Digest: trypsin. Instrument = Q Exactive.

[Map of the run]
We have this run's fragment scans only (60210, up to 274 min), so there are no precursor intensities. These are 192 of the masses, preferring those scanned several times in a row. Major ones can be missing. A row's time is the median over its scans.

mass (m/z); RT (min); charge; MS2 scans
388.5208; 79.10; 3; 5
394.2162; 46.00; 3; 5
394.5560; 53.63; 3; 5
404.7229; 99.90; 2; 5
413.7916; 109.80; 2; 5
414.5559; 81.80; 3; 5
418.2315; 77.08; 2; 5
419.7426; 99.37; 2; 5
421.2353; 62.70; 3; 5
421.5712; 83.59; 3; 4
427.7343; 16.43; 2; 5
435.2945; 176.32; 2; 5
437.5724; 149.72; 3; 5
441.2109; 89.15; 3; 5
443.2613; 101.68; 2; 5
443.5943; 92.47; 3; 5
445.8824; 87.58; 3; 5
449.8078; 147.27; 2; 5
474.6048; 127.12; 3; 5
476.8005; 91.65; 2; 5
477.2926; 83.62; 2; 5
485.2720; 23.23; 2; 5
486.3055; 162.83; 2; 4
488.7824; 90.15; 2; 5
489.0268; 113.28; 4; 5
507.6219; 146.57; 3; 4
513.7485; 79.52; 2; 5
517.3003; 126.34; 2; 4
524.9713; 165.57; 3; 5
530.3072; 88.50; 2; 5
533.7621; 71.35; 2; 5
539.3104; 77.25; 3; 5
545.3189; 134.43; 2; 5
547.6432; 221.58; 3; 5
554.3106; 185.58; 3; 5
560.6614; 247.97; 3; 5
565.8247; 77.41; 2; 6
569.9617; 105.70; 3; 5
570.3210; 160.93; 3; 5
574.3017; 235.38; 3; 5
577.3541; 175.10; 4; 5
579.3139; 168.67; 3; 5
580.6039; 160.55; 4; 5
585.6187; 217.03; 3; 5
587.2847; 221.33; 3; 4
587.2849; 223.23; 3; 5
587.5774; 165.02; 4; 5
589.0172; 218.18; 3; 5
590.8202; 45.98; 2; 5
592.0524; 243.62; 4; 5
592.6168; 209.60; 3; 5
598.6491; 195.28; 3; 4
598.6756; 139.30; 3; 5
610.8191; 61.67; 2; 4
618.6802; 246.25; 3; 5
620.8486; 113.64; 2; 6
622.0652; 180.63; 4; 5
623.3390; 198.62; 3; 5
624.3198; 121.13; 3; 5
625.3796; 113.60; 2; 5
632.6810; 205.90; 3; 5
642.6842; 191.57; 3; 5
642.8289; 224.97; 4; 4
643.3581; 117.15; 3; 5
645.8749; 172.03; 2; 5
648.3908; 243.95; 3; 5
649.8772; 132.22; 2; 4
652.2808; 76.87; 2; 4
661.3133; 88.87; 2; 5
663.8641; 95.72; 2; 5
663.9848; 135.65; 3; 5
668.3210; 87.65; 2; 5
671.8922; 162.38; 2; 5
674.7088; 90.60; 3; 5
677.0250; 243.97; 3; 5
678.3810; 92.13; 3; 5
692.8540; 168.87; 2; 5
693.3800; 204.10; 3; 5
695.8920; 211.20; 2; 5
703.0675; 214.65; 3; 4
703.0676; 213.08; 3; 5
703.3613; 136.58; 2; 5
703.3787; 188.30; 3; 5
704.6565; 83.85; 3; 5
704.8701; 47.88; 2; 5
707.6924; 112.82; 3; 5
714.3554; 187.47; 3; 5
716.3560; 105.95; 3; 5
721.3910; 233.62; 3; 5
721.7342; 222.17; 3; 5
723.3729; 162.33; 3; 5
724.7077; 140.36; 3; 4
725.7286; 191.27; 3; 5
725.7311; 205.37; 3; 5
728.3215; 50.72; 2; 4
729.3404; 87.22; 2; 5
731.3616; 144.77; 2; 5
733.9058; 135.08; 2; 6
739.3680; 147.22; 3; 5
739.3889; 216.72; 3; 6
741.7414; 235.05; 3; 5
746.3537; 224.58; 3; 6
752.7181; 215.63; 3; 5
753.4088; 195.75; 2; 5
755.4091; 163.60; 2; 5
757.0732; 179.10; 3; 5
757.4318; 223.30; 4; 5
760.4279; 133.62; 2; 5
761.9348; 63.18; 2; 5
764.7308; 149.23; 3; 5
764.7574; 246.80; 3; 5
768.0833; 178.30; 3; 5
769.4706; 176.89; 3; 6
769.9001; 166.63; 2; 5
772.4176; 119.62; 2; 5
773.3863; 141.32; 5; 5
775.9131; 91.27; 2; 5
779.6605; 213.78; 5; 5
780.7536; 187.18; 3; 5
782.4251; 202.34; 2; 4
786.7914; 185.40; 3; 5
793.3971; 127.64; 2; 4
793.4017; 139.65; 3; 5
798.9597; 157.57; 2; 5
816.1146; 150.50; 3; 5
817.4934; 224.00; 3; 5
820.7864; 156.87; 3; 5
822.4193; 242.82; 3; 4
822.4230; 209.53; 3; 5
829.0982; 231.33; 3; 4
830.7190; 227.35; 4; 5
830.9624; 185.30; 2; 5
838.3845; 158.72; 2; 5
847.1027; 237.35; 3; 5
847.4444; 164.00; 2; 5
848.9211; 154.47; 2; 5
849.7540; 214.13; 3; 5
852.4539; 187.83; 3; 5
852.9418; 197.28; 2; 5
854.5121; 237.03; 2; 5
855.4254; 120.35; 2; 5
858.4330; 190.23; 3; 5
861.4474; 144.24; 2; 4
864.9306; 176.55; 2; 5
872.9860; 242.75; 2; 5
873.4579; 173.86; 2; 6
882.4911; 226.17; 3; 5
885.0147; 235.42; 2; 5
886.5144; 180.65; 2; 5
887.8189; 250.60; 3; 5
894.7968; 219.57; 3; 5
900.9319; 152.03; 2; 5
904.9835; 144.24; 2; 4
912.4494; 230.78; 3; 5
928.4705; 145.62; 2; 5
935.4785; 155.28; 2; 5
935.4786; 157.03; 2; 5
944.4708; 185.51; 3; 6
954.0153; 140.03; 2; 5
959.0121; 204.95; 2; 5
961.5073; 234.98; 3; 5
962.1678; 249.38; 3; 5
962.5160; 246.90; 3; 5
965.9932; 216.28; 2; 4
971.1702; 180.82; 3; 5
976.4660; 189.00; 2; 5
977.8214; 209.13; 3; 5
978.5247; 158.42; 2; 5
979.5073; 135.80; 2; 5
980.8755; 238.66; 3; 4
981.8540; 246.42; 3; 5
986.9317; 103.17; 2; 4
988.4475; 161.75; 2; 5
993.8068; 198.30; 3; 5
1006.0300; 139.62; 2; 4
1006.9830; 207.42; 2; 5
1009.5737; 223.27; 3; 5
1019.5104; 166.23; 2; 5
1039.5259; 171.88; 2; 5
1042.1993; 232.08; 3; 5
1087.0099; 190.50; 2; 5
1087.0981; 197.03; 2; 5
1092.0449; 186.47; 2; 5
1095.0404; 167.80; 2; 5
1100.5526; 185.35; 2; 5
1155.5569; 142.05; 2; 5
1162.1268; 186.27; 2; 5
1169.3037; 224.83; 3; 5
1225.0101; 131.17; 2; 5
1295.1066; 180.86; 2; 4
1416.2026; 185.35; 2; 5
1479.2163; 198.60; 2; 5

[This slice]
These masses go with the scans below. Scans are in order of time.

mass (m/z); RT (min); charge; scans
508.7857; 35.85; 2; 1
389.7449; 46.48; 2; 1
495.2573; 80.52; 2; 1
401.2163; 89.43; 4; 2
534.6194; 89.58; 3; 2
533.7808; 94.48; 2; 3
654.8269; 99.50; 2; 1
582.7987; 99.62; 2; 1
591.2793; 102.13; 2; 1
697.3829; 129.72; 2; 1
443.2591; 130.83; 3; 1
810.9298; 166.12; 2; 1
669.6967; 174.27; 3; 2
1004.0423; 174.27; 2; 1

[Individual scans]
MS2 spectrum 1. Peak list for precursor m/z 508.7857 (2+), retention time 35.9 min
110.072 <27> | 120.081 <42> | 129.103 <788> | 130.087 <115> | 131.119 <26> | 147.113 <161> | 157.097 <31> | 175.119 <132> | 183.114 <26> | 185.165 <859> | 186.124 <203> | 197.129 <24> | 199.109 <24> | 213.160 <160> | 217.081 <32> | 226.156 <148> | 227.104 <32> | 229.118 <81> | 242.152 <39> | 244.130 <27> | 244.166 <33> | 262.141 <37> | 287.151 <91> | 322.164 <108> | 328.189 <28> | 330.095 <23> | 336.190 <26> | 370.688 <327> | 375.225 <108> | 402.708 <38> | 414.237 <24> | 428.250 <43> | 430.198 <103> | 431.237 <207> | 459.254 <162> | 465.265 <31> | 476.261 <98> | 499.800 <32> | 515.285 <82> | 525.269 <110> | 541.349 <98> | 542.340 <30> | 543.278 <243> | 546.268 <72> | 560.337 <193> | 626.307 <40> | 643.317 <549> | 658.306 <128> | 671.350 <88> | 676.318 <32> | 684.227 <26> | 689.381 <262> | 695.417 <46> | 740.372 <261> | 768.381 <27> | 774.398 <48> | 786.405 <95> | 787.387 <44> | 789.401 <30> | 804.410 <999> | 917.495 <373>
Ranking:
  VLDEGKLDK, firm, 98%
Peak annotations: 129.103 y1-H2O; 130.087 y1-NH3; 147.113 y1; 185.165 a2; 186.124 int GK; 213.160 b2; 229.118 int LD; 244.130 y2-H2O; 262.141 y2; 328.189 b3; 336.190 y6-H2O^2+; 375.225 y3; 402.708 y7^2+; 414.237 int GKLD; 428.250 int EGKL; 459.254 y8^2+; 560.337 y5; 689.381 y6; 786.405 y7-H2O; 787.387 y7-NH3; 804.410 y7; 917.495 y8

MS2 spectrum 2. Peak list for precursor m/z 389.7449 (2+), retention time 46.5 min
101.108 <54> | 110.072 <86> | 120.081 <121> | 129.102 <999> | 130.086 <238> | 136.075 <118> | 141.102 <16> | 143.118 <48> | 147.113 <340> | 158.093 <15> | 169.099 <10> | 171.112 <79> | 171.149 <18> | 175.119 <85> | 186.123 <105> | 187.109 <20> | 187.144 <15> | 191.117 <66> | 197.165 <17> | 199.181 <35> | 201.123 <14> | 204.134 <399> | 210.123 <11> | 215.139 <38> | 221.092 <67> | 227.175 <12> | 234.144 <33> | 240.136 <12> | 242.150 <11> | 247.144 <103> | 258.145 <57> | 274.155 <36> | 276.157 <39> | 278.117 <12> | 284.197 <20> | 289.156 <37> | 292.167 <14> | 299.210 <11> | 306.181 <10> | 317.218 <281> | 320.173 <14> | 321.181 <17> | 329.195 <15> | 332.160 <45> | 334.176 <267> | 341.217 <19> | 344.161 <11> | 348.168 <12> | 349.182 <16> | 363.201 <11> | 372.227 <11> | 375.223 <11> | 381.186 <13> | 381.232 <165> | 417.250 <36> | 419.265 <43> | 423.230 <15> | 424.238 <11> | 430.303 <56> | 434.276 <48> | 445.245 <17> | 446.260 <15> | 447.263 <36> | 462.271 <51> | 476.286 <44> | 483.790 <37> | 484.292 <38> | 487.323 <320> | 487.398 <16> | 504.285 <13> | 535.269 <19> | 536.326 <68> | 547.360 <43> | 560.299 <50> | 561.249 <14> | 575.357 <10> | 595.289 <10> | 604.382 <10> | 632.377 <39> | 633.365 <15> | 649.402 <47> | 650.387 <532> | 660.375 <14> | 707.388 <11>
Ranking:
  KYGLLGK, firm, 99%
Peak annotations: 101.108 a1; 129.102 y1-H2O; 130.086 y1-NH3; 136.075 Imm-Y; 143.118 int GL-CO; 147.113 y1; 171.112 int GL; 186.123 y2-H2O; 187.109 y2-NH3; 199.181 int LL-CO; 204.134 y2; 221.092 int YG; 227.175 int LL; 274.155 b2-H2O; 284.197 int GLL; 292.167 b2; 299.210 y3-H2O; 317.218 y3; 332.160 b3-NH3; 334.176 int YGL; 341.217 int GLLG; 381.232 precursor-NH3^2+; 430.303 y4; 434.276 a4; 445.245 b4-NH3; 447.263 int YGLL; 462.271 b4; 487.323 y5; 547.360 a5; 575.357 b5; 604.382 a6; 632.377 b6; 633.365 y6-NH3; 650.387 y6

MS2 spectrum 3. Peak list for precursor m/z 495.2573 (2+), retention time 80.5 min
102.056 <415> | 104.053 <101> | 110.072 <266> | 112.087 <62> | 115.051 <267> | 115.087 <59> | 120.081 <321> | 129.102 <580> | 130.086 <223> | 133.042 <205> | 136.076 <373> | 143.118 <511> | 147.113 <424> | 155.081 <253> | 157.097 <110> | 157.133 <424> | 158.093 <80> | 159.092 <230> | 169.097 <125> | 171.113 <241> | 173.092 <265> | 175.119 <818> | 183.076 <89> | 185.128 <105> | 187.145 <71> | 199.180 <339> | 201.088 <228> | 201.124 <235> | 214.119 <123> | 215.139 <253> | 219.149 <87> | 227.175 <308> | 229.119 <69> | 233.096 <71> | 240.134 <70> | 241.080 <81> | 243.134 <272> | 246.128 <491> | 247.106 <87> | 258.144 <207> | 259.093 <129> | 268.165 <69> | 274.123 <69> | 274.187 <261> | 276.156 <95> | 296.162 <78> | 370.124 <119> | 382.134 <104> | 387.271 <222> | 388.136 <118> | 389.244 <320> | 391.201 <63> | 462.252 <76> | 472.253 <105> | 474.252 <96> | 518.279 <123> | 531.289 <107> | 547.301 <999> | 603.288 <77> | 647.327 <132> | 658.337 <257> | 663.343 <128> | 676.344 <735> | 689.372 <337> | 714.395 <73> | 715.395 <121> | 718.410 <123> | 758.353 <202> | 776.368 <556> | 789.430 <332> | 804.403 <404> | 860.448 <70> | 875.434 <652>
Ranking:
  EALEC[Carbamidomethyl]LVR, firm, 98%
Peak annotations: 102.056 a1; 112.087 Imm-R-NH3; 133.042 Imm-C(cam); 158.093 y1-NH3; 173.092 a2; 175.119 y1; 183.076 b2-H2O; 201.088 b2; 274.187 y2; 296.162 b3-H2O; 387.271 y3; 547.301 y4; 658.337 y5-H2O; 676.344 y5; 789.430 y6

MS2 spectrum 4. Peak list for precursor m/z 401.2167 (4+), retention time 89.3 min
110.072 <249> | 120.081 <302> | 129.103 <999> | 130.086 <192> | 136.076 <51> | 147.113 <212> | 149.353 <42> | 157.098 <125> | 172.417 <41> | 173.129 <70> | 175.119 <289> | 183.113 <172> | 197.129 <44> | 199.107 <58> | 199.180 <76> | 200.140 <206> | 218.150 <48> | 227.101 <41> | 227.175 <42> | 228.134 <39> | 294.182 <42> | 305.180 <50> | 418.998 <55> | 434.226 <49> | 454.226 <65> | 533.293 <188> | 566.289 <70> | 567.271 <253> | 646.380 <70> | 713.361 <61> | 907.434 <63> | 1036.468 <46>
Ranking:
  LNLKPEGHFNFSAK, firm, 99%
Peak annotations: 110.072 Imm-H; 120.081 Imm-F; 129.103 y1-H2O; 130.086 y1-NH3; 147.113 y1; 199.107 int PE-CO; 200.140 a2; 218.150 y2; 227.101 int PE; 228.134 b2; 305.180 y3; 454.226 y8^2+; 566.289 y5; 567.271 y10^2+; 713.361 y6; 907.434 y8; 1036.468 y9

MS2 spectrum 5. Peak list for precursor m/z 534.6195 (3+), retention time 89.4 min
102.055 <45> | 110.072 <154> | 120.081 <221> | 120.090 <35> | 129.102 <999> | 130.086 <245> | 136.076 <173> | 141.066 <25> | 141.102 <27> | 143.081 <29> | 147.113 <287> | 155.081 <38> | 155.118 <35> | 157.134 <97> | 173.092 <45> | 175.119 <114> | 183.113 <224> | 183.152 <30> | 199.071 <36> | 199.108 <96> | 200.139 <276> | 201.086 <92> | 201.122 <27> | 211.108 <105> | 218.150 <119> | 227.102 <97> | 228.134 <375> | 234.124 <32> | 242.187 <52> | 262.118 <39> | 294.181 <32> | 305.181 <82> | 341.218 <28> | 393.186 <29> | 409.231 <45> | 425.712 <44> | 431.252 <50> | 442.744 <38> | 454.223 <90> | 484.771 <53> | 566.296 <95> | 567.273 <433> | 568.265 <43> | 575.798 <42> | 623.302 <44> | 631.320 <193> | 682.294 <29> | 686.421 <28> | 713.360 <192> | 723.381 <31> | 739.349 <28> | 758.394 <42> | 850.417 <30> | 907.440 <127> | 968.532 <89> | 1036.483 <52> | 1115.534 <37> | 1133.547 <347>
Same neutral mass as scan 4, at another charge and at about the same time. The peaks in common include scan 4's y2, y3, y5, y6, y8, y8^2+, y9 and y10^2+.
Ranking:
  LNLKPEGHFNFSAK, firm, 99%
Peak annotations: 102.055 Imm-E; 110.072 Imm-H; 120.081 Imm-F; 129.102 y1-H2O; 130.086 y1-NH3; 147.113 y1; 199.108 int PE-CO; 200.139 a2; 201.122 y2-NH3; 211.108 b2-NH3; 218.150 y2; 227.102 int PE; 228.134 b2; 234.124 int FN-CO; 242.187 int LK; 262.118 int FN; 305.181 y3; 341.218 b3; 425.712 y7^2+; 454.223 y8^2+; 566.296 y5; 567.273 y10^2+; 575.798 b10^2+; 631.320 y11^2+; 682.294 int PEGHFN; 713.360 y6; 850.417 y7; 907.440 y8; 1036.483 y9; 1115.534 y10-H2O; 1133.547 y10

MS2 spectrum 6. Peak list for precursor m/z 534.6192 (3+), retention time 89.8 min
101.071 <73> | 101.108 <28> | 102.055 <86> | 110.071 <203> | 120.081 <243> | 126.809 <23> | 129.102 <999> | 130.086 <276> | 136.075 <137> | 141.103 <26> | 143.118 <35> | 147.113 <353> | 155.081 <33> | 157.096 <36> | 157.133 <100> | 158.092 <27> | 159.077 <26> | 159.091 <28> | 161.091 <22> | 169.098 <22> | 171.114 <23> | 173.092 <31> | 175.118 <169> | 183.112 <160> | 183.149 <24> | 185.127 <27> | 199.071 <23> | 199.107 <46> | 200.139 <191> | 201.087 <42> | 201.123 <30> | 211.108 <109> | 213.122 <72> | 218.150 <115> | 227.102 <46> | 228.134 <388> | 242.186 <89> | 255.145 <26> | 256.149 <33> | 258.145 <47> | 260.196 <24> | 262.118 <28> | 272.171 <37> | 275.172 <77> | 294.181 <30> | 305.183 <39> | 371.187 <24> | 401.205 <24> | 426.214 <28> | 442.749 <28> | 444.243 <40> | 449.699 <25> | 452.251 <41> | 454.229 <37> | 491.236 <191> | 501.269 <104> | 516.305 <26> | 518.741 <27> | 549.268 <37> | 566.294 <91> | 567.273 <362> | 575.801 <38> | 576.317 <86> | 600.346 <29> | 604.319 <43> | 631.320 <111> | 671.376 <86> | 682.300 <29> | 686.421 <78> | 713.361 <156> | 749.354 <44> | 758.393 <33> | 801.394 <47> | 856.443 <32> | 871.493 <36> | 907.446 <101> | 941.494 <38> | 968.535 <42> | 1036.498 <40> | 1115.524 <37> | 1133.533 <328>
The same precursor as scan 5 and at about the same time. Shared peaks include scan 5's y5, y6, y8, y8^2+, y9, y10, y10^2+ and y11^2+.
Ranking:
  LNLKPEGHFNFSAK, firm, 99%
Peak annotations: 101.108 Imm-K; 102.055 Imm-E; 110.071 Imm-H; 120.081 Imm-F; 129.102 y1-H2O; 130.086 y1-NH3; 147.113 y1; 159.077 int SA; 199.107 int PE-CO; 200.139 a2; 201.123 y2-NH3; 211.108 b2-NH3; 218.150 y2; 227.102 int PE; 228.134 b2; 242.186 int LK; 262.118 int FN; 275.172 b5-NH3^2+; 305.183 y3; 452.251 y4; 454.229 y8^2+; 518.741 y9^2+; 549.268 y5-NH3; 566.294 y5; 567.273 y10^2+; 575.801 b10^2+; 631.320 y11^2+; 682.300 int PEGHFN; 713.361 y6; 907.446 y8; 1036.498 y9; 1115.524 y10-H2O; 1133.533 y10

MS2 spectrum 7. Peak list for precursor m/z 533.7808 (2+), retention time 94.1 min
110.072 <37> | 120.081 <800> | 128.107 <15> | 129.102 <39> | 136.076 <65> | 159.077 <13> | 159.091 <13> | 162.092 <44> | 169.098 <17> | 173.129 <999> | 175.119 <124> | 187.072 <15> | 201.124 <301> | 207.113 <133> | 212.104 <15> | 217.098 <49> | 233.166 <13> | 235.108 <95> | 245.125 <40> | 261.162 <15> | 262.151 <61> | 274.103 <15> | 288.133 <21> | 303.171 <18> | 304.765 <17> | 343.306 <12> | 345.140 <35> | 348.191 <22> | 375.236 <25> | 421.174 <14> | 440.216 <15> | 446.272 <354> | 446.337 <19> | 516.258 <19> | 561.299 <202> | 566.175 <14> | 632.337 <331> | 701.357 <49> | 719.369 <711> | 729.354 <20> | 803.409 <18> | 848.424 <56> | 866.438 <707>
Ranking:
  SLFSADAISR, firm, 99%
Peak annotations: 120.081 Imm-F; 159.077 int SA; 173.129 a2; 175.119 y1; 187.072 int AD; 201.124 b2; 207.113 int FS-CO; 217.098 int FS-H2O; 233.166 int LF-CO; 235.108 int FS; 245.125 y2-NH3; 261.162 int LF; 262.151 y2; 274.103 int SAD; 345.140 int SADA; 348.191 b3; 375.236 y3; 421.174 int FSAD; 446.272 y4; 561.299 y5; 632.337 y6; 701.357 y7-H2O; 719.369 y7; 848.424 y8-H2O; 866.438 y8

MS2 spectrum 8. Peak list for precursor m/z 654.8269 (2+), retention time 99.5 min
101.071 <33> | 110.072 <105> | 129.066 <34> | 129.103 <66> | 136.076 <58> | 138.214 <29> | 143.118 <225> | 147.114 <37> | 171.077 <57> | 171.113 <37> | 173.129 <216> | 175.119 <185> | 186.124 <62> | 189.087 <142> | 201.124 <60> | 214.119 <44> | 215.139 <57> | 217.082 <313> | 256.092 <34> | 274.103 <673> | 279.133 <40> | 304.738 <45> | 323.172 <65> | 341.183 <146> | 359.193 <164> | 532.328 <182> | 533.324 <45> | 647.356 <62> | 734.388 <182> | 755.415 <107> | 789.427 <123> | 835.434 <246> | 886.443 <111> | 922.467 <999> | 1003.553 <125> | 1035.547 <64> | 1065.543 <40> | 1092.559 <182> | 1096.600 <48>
Ranking:
  TDGISTSDIIMR, firm, 99%
Peak annotations: 143.118 int GI-CO; 171.113 int GI; 173.129 int IS-CO; 175.119 y1; 189.087 a2; 201.124 int IS; 217.082 b2; 256.092 b3-H2O; 274.103 b3; 359.193 int GIST; 532.328 y4; 647.356 y5; 734.388 y6; 835.434 y7; 922.467 y8; 1035.547 y9

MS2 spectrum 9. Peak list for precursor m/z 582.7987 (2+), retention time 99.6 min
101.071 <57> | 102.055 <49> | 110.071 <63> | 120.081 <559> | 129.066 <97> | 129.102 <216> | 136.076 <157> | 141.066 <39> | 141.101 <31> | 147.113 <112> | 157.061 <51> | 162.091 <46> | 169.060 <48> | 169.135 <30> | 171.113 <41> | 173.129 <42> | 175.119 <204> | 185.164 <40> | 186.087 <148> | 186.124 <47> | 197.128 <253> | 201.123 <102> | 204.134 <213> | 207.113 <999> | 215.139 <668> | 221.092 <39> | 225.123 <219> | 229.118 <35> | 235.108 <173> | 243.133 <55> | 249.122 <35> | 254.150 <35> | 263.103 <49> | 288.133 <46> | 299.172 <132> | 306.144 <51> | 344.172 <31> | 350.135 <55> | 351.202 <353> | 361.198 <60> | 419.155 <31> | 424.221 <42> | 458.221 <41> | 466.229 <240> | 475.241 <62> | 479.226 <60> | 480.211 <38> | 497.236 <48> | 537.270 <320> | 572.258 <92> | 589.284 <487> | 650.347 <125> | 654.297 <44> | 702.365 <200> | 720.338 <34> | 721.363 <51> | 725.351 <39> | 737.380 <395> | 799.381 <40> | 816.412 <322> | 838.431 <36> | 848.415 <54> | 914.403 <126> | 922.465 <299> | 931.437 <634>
Ranking:
  ELGQSLADFGK, firm, 99%
Peak annotations: 101.071 Imm-Q; 102.055 a1; 120.081 Imm-F; 129.102 y1-H2O; 147.113 y1; 186.124 y2-H2O; 204.134 y2; 215.139 a2; 225.123 b2-H2O; 243.133 b2; 299.172 int LGQ; 351.202 y3; 424.221 y8-H2O^2+; 466.229 y4; 497.236 b5-H2O; 537.270 y5; 650.347 y6; 737.380 y7; 848.415 y8-NH3; 922.465 y9
Probable second peptide in the scan: SFDNLNNWR, charge 2, m/z 583.27; its peaks: 175.119 y1; 235.108 b2; 350.135 b3; 361.198 y2; 475.241 y3; 589.284 y4; 702.365 y5; 816.412 y6; 931.437 y7

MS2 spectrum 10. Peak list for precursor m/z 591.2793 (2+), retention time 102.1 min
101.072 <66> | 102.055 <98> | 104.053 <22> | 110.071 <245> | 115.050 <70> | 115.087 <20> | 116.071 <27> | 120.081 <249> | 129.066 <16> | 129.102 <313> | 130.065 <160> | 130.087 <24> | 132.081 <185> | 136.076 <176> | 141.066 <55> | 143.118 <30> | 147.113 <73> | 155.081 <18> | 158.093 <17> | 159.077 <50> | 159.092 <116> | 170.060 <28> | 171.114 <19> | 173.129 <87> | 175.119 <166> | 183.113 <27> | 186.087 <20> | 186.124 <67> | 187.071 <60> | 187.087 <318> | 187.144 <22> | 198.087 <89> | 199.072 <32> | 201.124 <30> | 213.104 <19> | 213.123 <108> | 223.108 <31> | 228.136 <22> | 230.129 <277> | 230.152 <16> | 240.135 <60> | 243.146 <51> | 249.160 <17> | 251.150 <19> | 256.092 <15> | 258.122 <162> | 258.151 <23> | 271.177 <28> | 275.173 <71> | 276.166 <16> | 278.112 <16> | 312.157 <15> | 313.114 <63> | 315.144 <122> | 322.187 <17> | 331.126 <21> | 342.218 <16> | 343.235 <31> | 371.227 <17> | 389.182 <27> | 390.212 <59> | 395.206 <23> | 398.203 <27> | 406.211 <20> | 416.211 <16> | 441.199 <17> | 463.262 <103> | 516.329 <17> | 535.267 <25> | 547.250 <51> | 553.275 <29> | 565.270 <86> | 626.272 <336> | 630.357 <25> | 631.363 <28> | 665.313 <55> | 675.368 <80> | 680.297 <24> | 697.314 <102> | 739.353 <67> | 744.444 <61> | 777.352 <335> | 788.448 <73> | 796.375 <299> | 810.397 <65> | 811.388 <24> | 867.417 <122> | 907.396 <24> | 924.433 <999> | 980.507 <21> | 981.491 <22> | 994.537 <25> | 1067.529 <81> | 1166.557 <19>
Ranking:
  AWGAGIGC[Carbamidomethyl]SFR, firm, 99%
Peak annotations: 120.081 Imm-F; 158.093 y1-NH3; 159.092 Imm-W; 175.119 y1; 186.087 int GAG; 228.136 int GIG; 230.129 a2; 258.122 b2; 315.144 b3; 322.187 y2; 547.250 y10-NH3^2+; 626.272 y5; 739.353 y6; 796.375 y7; 867.417 y8; 924.433 y9

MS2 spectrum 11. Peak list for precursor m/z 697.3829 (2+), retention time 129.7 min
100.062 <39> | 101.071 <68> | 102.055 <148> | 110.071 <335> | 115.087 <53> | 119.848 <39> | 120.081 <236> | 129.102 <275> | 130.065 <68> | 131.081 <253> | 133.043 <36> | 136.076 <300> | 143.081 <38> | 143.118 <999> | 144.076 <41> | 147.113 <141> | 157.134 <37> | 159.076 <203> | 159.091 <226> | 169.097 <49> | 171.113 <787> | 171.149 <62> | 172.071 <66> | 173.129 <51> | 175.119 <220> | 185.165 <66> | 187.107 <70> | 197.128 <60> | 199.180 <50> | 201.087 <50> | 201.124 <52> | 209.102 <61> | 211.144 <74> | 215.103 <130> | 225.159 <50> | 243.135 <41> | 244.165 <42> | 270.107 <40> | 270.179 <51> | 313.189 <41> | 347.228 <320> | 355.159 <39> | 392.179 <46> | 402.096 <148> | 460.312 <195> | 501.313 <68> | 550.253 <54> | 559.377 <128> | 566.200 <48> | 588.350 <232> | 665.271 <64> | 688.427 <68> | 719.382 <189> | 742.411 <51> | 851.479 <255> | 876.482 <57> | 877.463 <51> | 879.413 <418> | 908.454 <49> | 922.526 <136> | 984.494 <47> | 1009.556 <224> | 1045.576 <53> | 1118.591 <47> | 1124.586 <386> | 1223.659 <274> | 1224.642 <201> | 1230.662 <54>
Ranking:
  AVVDSAYEVISLK, firm, 99%
Peak annotations: 102.055 Imm-E; 129.102 y1-H2O; 131.081 int SA-CO; 136.076 Imm-Y; 143.118 a2; 147.113 y1; 159.076 int SA; 171.113 b2; 173.129 int IS-CO; 187.107 int VD-CO; 201.124 int IS; 215.103 int VD; 270.179 b3; 347.228 y3; 392.179 int YEV; 460.312 y4; 559.377 y5; 688.427 y6; 851.479 y7; 922.526 y8; 1009.556 y9; 1124.586 y10; 1223.659 y11

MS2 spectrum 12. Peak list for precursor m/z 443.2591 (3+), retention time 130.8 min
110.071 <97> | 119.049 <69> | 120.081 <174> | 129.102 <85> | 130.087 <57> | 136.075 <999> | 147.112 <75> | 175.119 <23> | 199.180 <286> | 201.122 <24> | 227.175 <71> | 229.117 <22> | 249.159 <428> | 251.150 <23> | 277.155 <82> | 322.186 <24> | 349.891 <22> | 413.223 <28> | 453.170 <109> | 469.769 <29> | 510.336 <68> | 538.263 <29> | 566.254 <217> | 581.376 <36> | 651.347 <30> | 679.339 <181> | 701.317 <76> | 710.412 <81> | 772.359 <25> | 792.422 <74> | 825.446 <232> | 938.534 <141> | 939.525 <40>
Ranking:
  YLILDEAHLIK, firm, 99%
Peak annotations: 110.071 Imm-H; 129.102 y1-H2O; 130.087 y1-NH3; 136.075 Imm-Y; 147.112 y1; 199.180 int LI-CO; 201.122 int LD-CO; 227.175 int LI; 229.117 int LD; 249.159 a2; 251.150 int HL; 277.155 b2; 322.186 int AHL; 413.223 y7^2+; 453.170 int DEAH; 469.769 y8^2+; 510.336 y4; 581.376 y5; 710.412 y6; 825.446 y7; 938.534 y8

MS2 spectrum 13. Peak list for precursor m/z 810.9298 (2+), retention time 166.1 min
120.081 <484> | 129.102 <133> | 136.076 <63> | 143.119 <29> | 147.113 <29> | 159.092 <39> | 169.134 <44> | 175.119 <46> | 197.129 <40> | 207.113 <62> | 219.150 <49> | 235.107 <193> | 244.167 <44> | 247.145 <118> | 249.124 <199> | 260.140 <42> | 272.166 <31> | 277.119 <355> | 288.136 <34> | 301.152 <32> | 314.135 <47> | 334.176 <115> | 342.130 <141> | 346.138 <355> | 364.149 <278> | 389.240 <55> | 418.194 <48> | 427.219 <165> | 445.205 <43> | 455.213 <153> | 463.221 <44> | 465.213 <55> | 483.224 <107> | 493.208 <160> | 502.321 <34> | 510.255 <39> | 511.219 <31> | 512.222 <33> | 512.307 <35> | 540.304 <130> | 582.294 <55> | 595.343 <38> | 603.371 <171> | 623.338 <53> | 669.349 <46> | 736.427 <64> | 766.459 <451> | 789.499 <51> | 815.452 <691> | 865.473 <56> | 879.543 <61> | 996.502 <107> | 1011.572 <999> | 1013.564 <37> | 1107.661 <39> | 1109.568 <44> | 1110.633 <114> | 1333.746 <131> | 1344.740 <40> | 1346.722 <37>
Ranking:
  FESFVPVPDTLLEK, firm, 99%
Peak annotations: 120.081 Imm-F; 129.102 y1-H2O; 147.113 y1; 169.134 int VP-CO; 197.129 int VP; 207.113 int SF-CO; 219.150 int FV-CO; 235.107 int SF; 247.145 int FV; 249.124 a2; 277.119 b2; 314.135 int PDT; 334.176 int SFV; 346.138 b3-H2O; 364.149 b3; 389.240 y3; 427.219 int PDTL; 463.221 int ESFV; 483.224 a4; 493.208 b4-H2O; 502.321 y4; 510.255 int PVPDT; 511.219 b4; 540.304 int PDTLL; 603.371 y5; 623.338 int PVPDTL; 669.349 int PDTLLE; 815.452 y7; 1011.572 y9; 1110.633 y10; 1344.740 y12

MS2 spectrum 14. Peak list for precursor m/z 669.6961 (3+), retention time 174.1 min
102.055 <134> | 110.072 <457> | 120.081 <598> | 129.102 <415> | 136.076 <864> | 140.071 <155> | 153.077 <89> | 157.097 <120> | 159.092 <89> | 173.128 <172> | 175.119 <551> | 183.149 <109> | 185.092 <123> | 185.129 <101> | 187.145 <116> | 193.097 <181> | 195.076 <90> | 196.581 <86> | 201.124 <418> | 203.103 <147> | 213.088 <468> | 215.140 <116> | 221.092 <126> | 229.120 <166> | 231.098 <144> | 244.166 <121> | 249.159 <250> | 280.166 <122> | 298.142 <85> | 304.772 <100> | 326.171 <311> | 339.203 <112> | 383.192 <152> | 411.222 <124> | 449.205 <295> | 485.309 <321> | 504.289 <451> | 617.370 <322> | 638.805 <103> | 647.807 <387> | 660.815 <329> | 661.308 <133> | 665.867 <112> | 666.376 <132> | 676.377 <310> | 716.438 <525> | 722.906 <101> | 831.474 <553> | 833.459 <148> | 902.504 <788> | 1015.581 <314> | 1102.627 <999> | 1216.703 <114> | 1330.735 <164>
Ranking:
  ETLGYIDISLADVISNKR, firm, 99%
Peak annotations: 102.055 a1; 136.076 Imm-Y; 173.128 int IS-CO; 175.119 y1; 185.129 int LA; 187.145 int TL-CO; 193.097 int GY-CO; 201.124 int IS; 203.103 a2; 213.088 b2-H2O; 215.140 int TL; 221.092 int GY; 229.120 int ID; 231.098 b2; 326.171 b3-H2O; 383.192 b4-H2O; 449.205 int GYID; 504.289 y4; 617.370 y5; 665.867 y12^2+; 716.438 y6; 831.474 y7; 902.504 y8; 1015.581 y9; 1102.627 y10; 1330.735 y12

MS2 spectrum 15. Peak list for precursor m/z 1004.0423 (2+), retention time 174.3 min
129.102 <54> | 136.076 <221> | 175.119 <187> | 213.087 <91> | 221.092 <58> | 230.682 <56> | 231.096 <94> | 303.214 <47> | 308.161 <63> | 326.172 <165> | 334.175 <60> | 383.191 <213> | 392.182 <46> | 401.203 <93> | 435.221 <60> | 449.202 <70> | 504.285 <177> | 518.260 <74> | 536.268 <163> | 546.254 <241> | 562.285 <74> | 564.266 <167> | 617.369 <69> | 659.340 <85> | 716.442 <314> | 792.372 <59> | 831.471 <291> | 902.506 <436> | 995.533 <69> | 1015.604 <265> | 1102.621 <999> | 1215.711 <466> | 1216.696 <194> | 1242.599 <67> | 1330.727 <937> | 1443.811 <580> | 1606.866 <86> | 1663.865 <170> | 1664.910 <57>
The same neutral mass as scan 14, at another charge and at about the same time. Recurring here: scan 14's y4, y5, y6, y7, y8, y9, y10 and y12.
Ranking:
  ETLGYIDISLADVISNKR, firm, 99%
Peak annotations: 136.076 Imm-Y; 175.119 y1; 213.087 b2-H2O; 221.092 int GY; 231.096 b2; 303.214 y2; 326.172 b3-H2O; 334.175 int LGY; 383.191 b4-H2O; 392.182 int YID; 401.203 b4; 435.221 int TLGY; 449.202 int GYID; 504.285 y4; 536.268 a5; 546.254 b5-H2O; 564.266 b5; 617.369 y5; 659.340 b6-H2O; 716.442 y6; 792.372 b7; 831.471 y7; 902.506 y8; 995.533 precursor-NH3^2+; 1015.604 y9; 1102.621 y10; 1215.711 y11; 1330.727 y12; 1443.811 y13; 1606.866 y14

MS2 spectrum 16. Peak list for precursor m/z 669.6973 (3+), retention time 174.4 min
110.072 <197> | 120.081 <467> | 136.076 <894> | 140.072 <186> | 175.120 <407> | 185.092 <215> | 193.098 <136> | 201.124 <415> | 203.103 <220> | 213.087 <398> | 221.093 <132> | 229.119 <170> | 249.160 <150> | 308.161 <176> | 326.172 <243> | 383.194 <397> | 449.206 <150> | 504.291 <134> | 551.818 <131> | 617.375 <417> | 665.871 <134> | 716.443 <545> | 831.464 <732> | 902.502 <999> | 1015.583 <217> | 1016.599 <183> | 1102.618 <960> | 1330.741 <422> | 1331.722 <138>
The same neutral mass as scan 15, in a different charge state and at about the same time. The peaks in common include scan 15's y4, y5, y6, y7, y8, y9, y10 and y12.
Ranking:
  ETLGYIDISLADVISNKR, firm, 99%
Peak annotations: 136.076 Imm-Y; 175.120 y1; 193.098 int GY-CO; 201.124 int IS; 203.103 a2; 213.087 b2-H2O; 221.093 int GY; 229.119 int ID; 326.172 b3-H2O; 383.194 b4-H2O; 449.206 int GYID; 504.291 y4; 551.818 y10^2+; 617.375 y5; 665.871 y12^2+; 716.443 y6; 831.464 y7; 902.502 y8; 1015.583 y9; 1102.618 y10; 1330.741 y12

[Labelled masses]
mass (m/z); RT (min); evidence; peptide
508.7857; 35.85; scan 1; VLDEGKLDK
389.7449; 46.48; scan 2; KYGLLGK
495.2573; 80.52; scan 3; EALEC[Carbamidomethyl]LVR
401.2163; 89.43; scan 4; LNLKPEGHFNFSAK
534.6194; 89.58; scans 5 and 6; LNLKPEGHFNFSAK
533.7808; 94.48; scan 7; SLFSADAISR
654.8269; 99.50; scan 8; TDGISTSDIIMR
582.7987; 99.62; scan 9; ELGQSLADFGK
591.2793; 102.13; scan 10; AWGAGIGC[Carbamidomethyl]SFR
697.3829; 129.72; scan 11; AVVDSAYEVISLK
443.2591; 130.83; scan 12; YLILDEAHLIK
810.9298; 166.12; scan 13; FESFVPVPDTLLEK
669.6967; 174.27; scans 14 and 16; ETLGYIDISLADVISNKR
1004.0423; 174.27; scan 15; ETLGYIDISLADVISNKR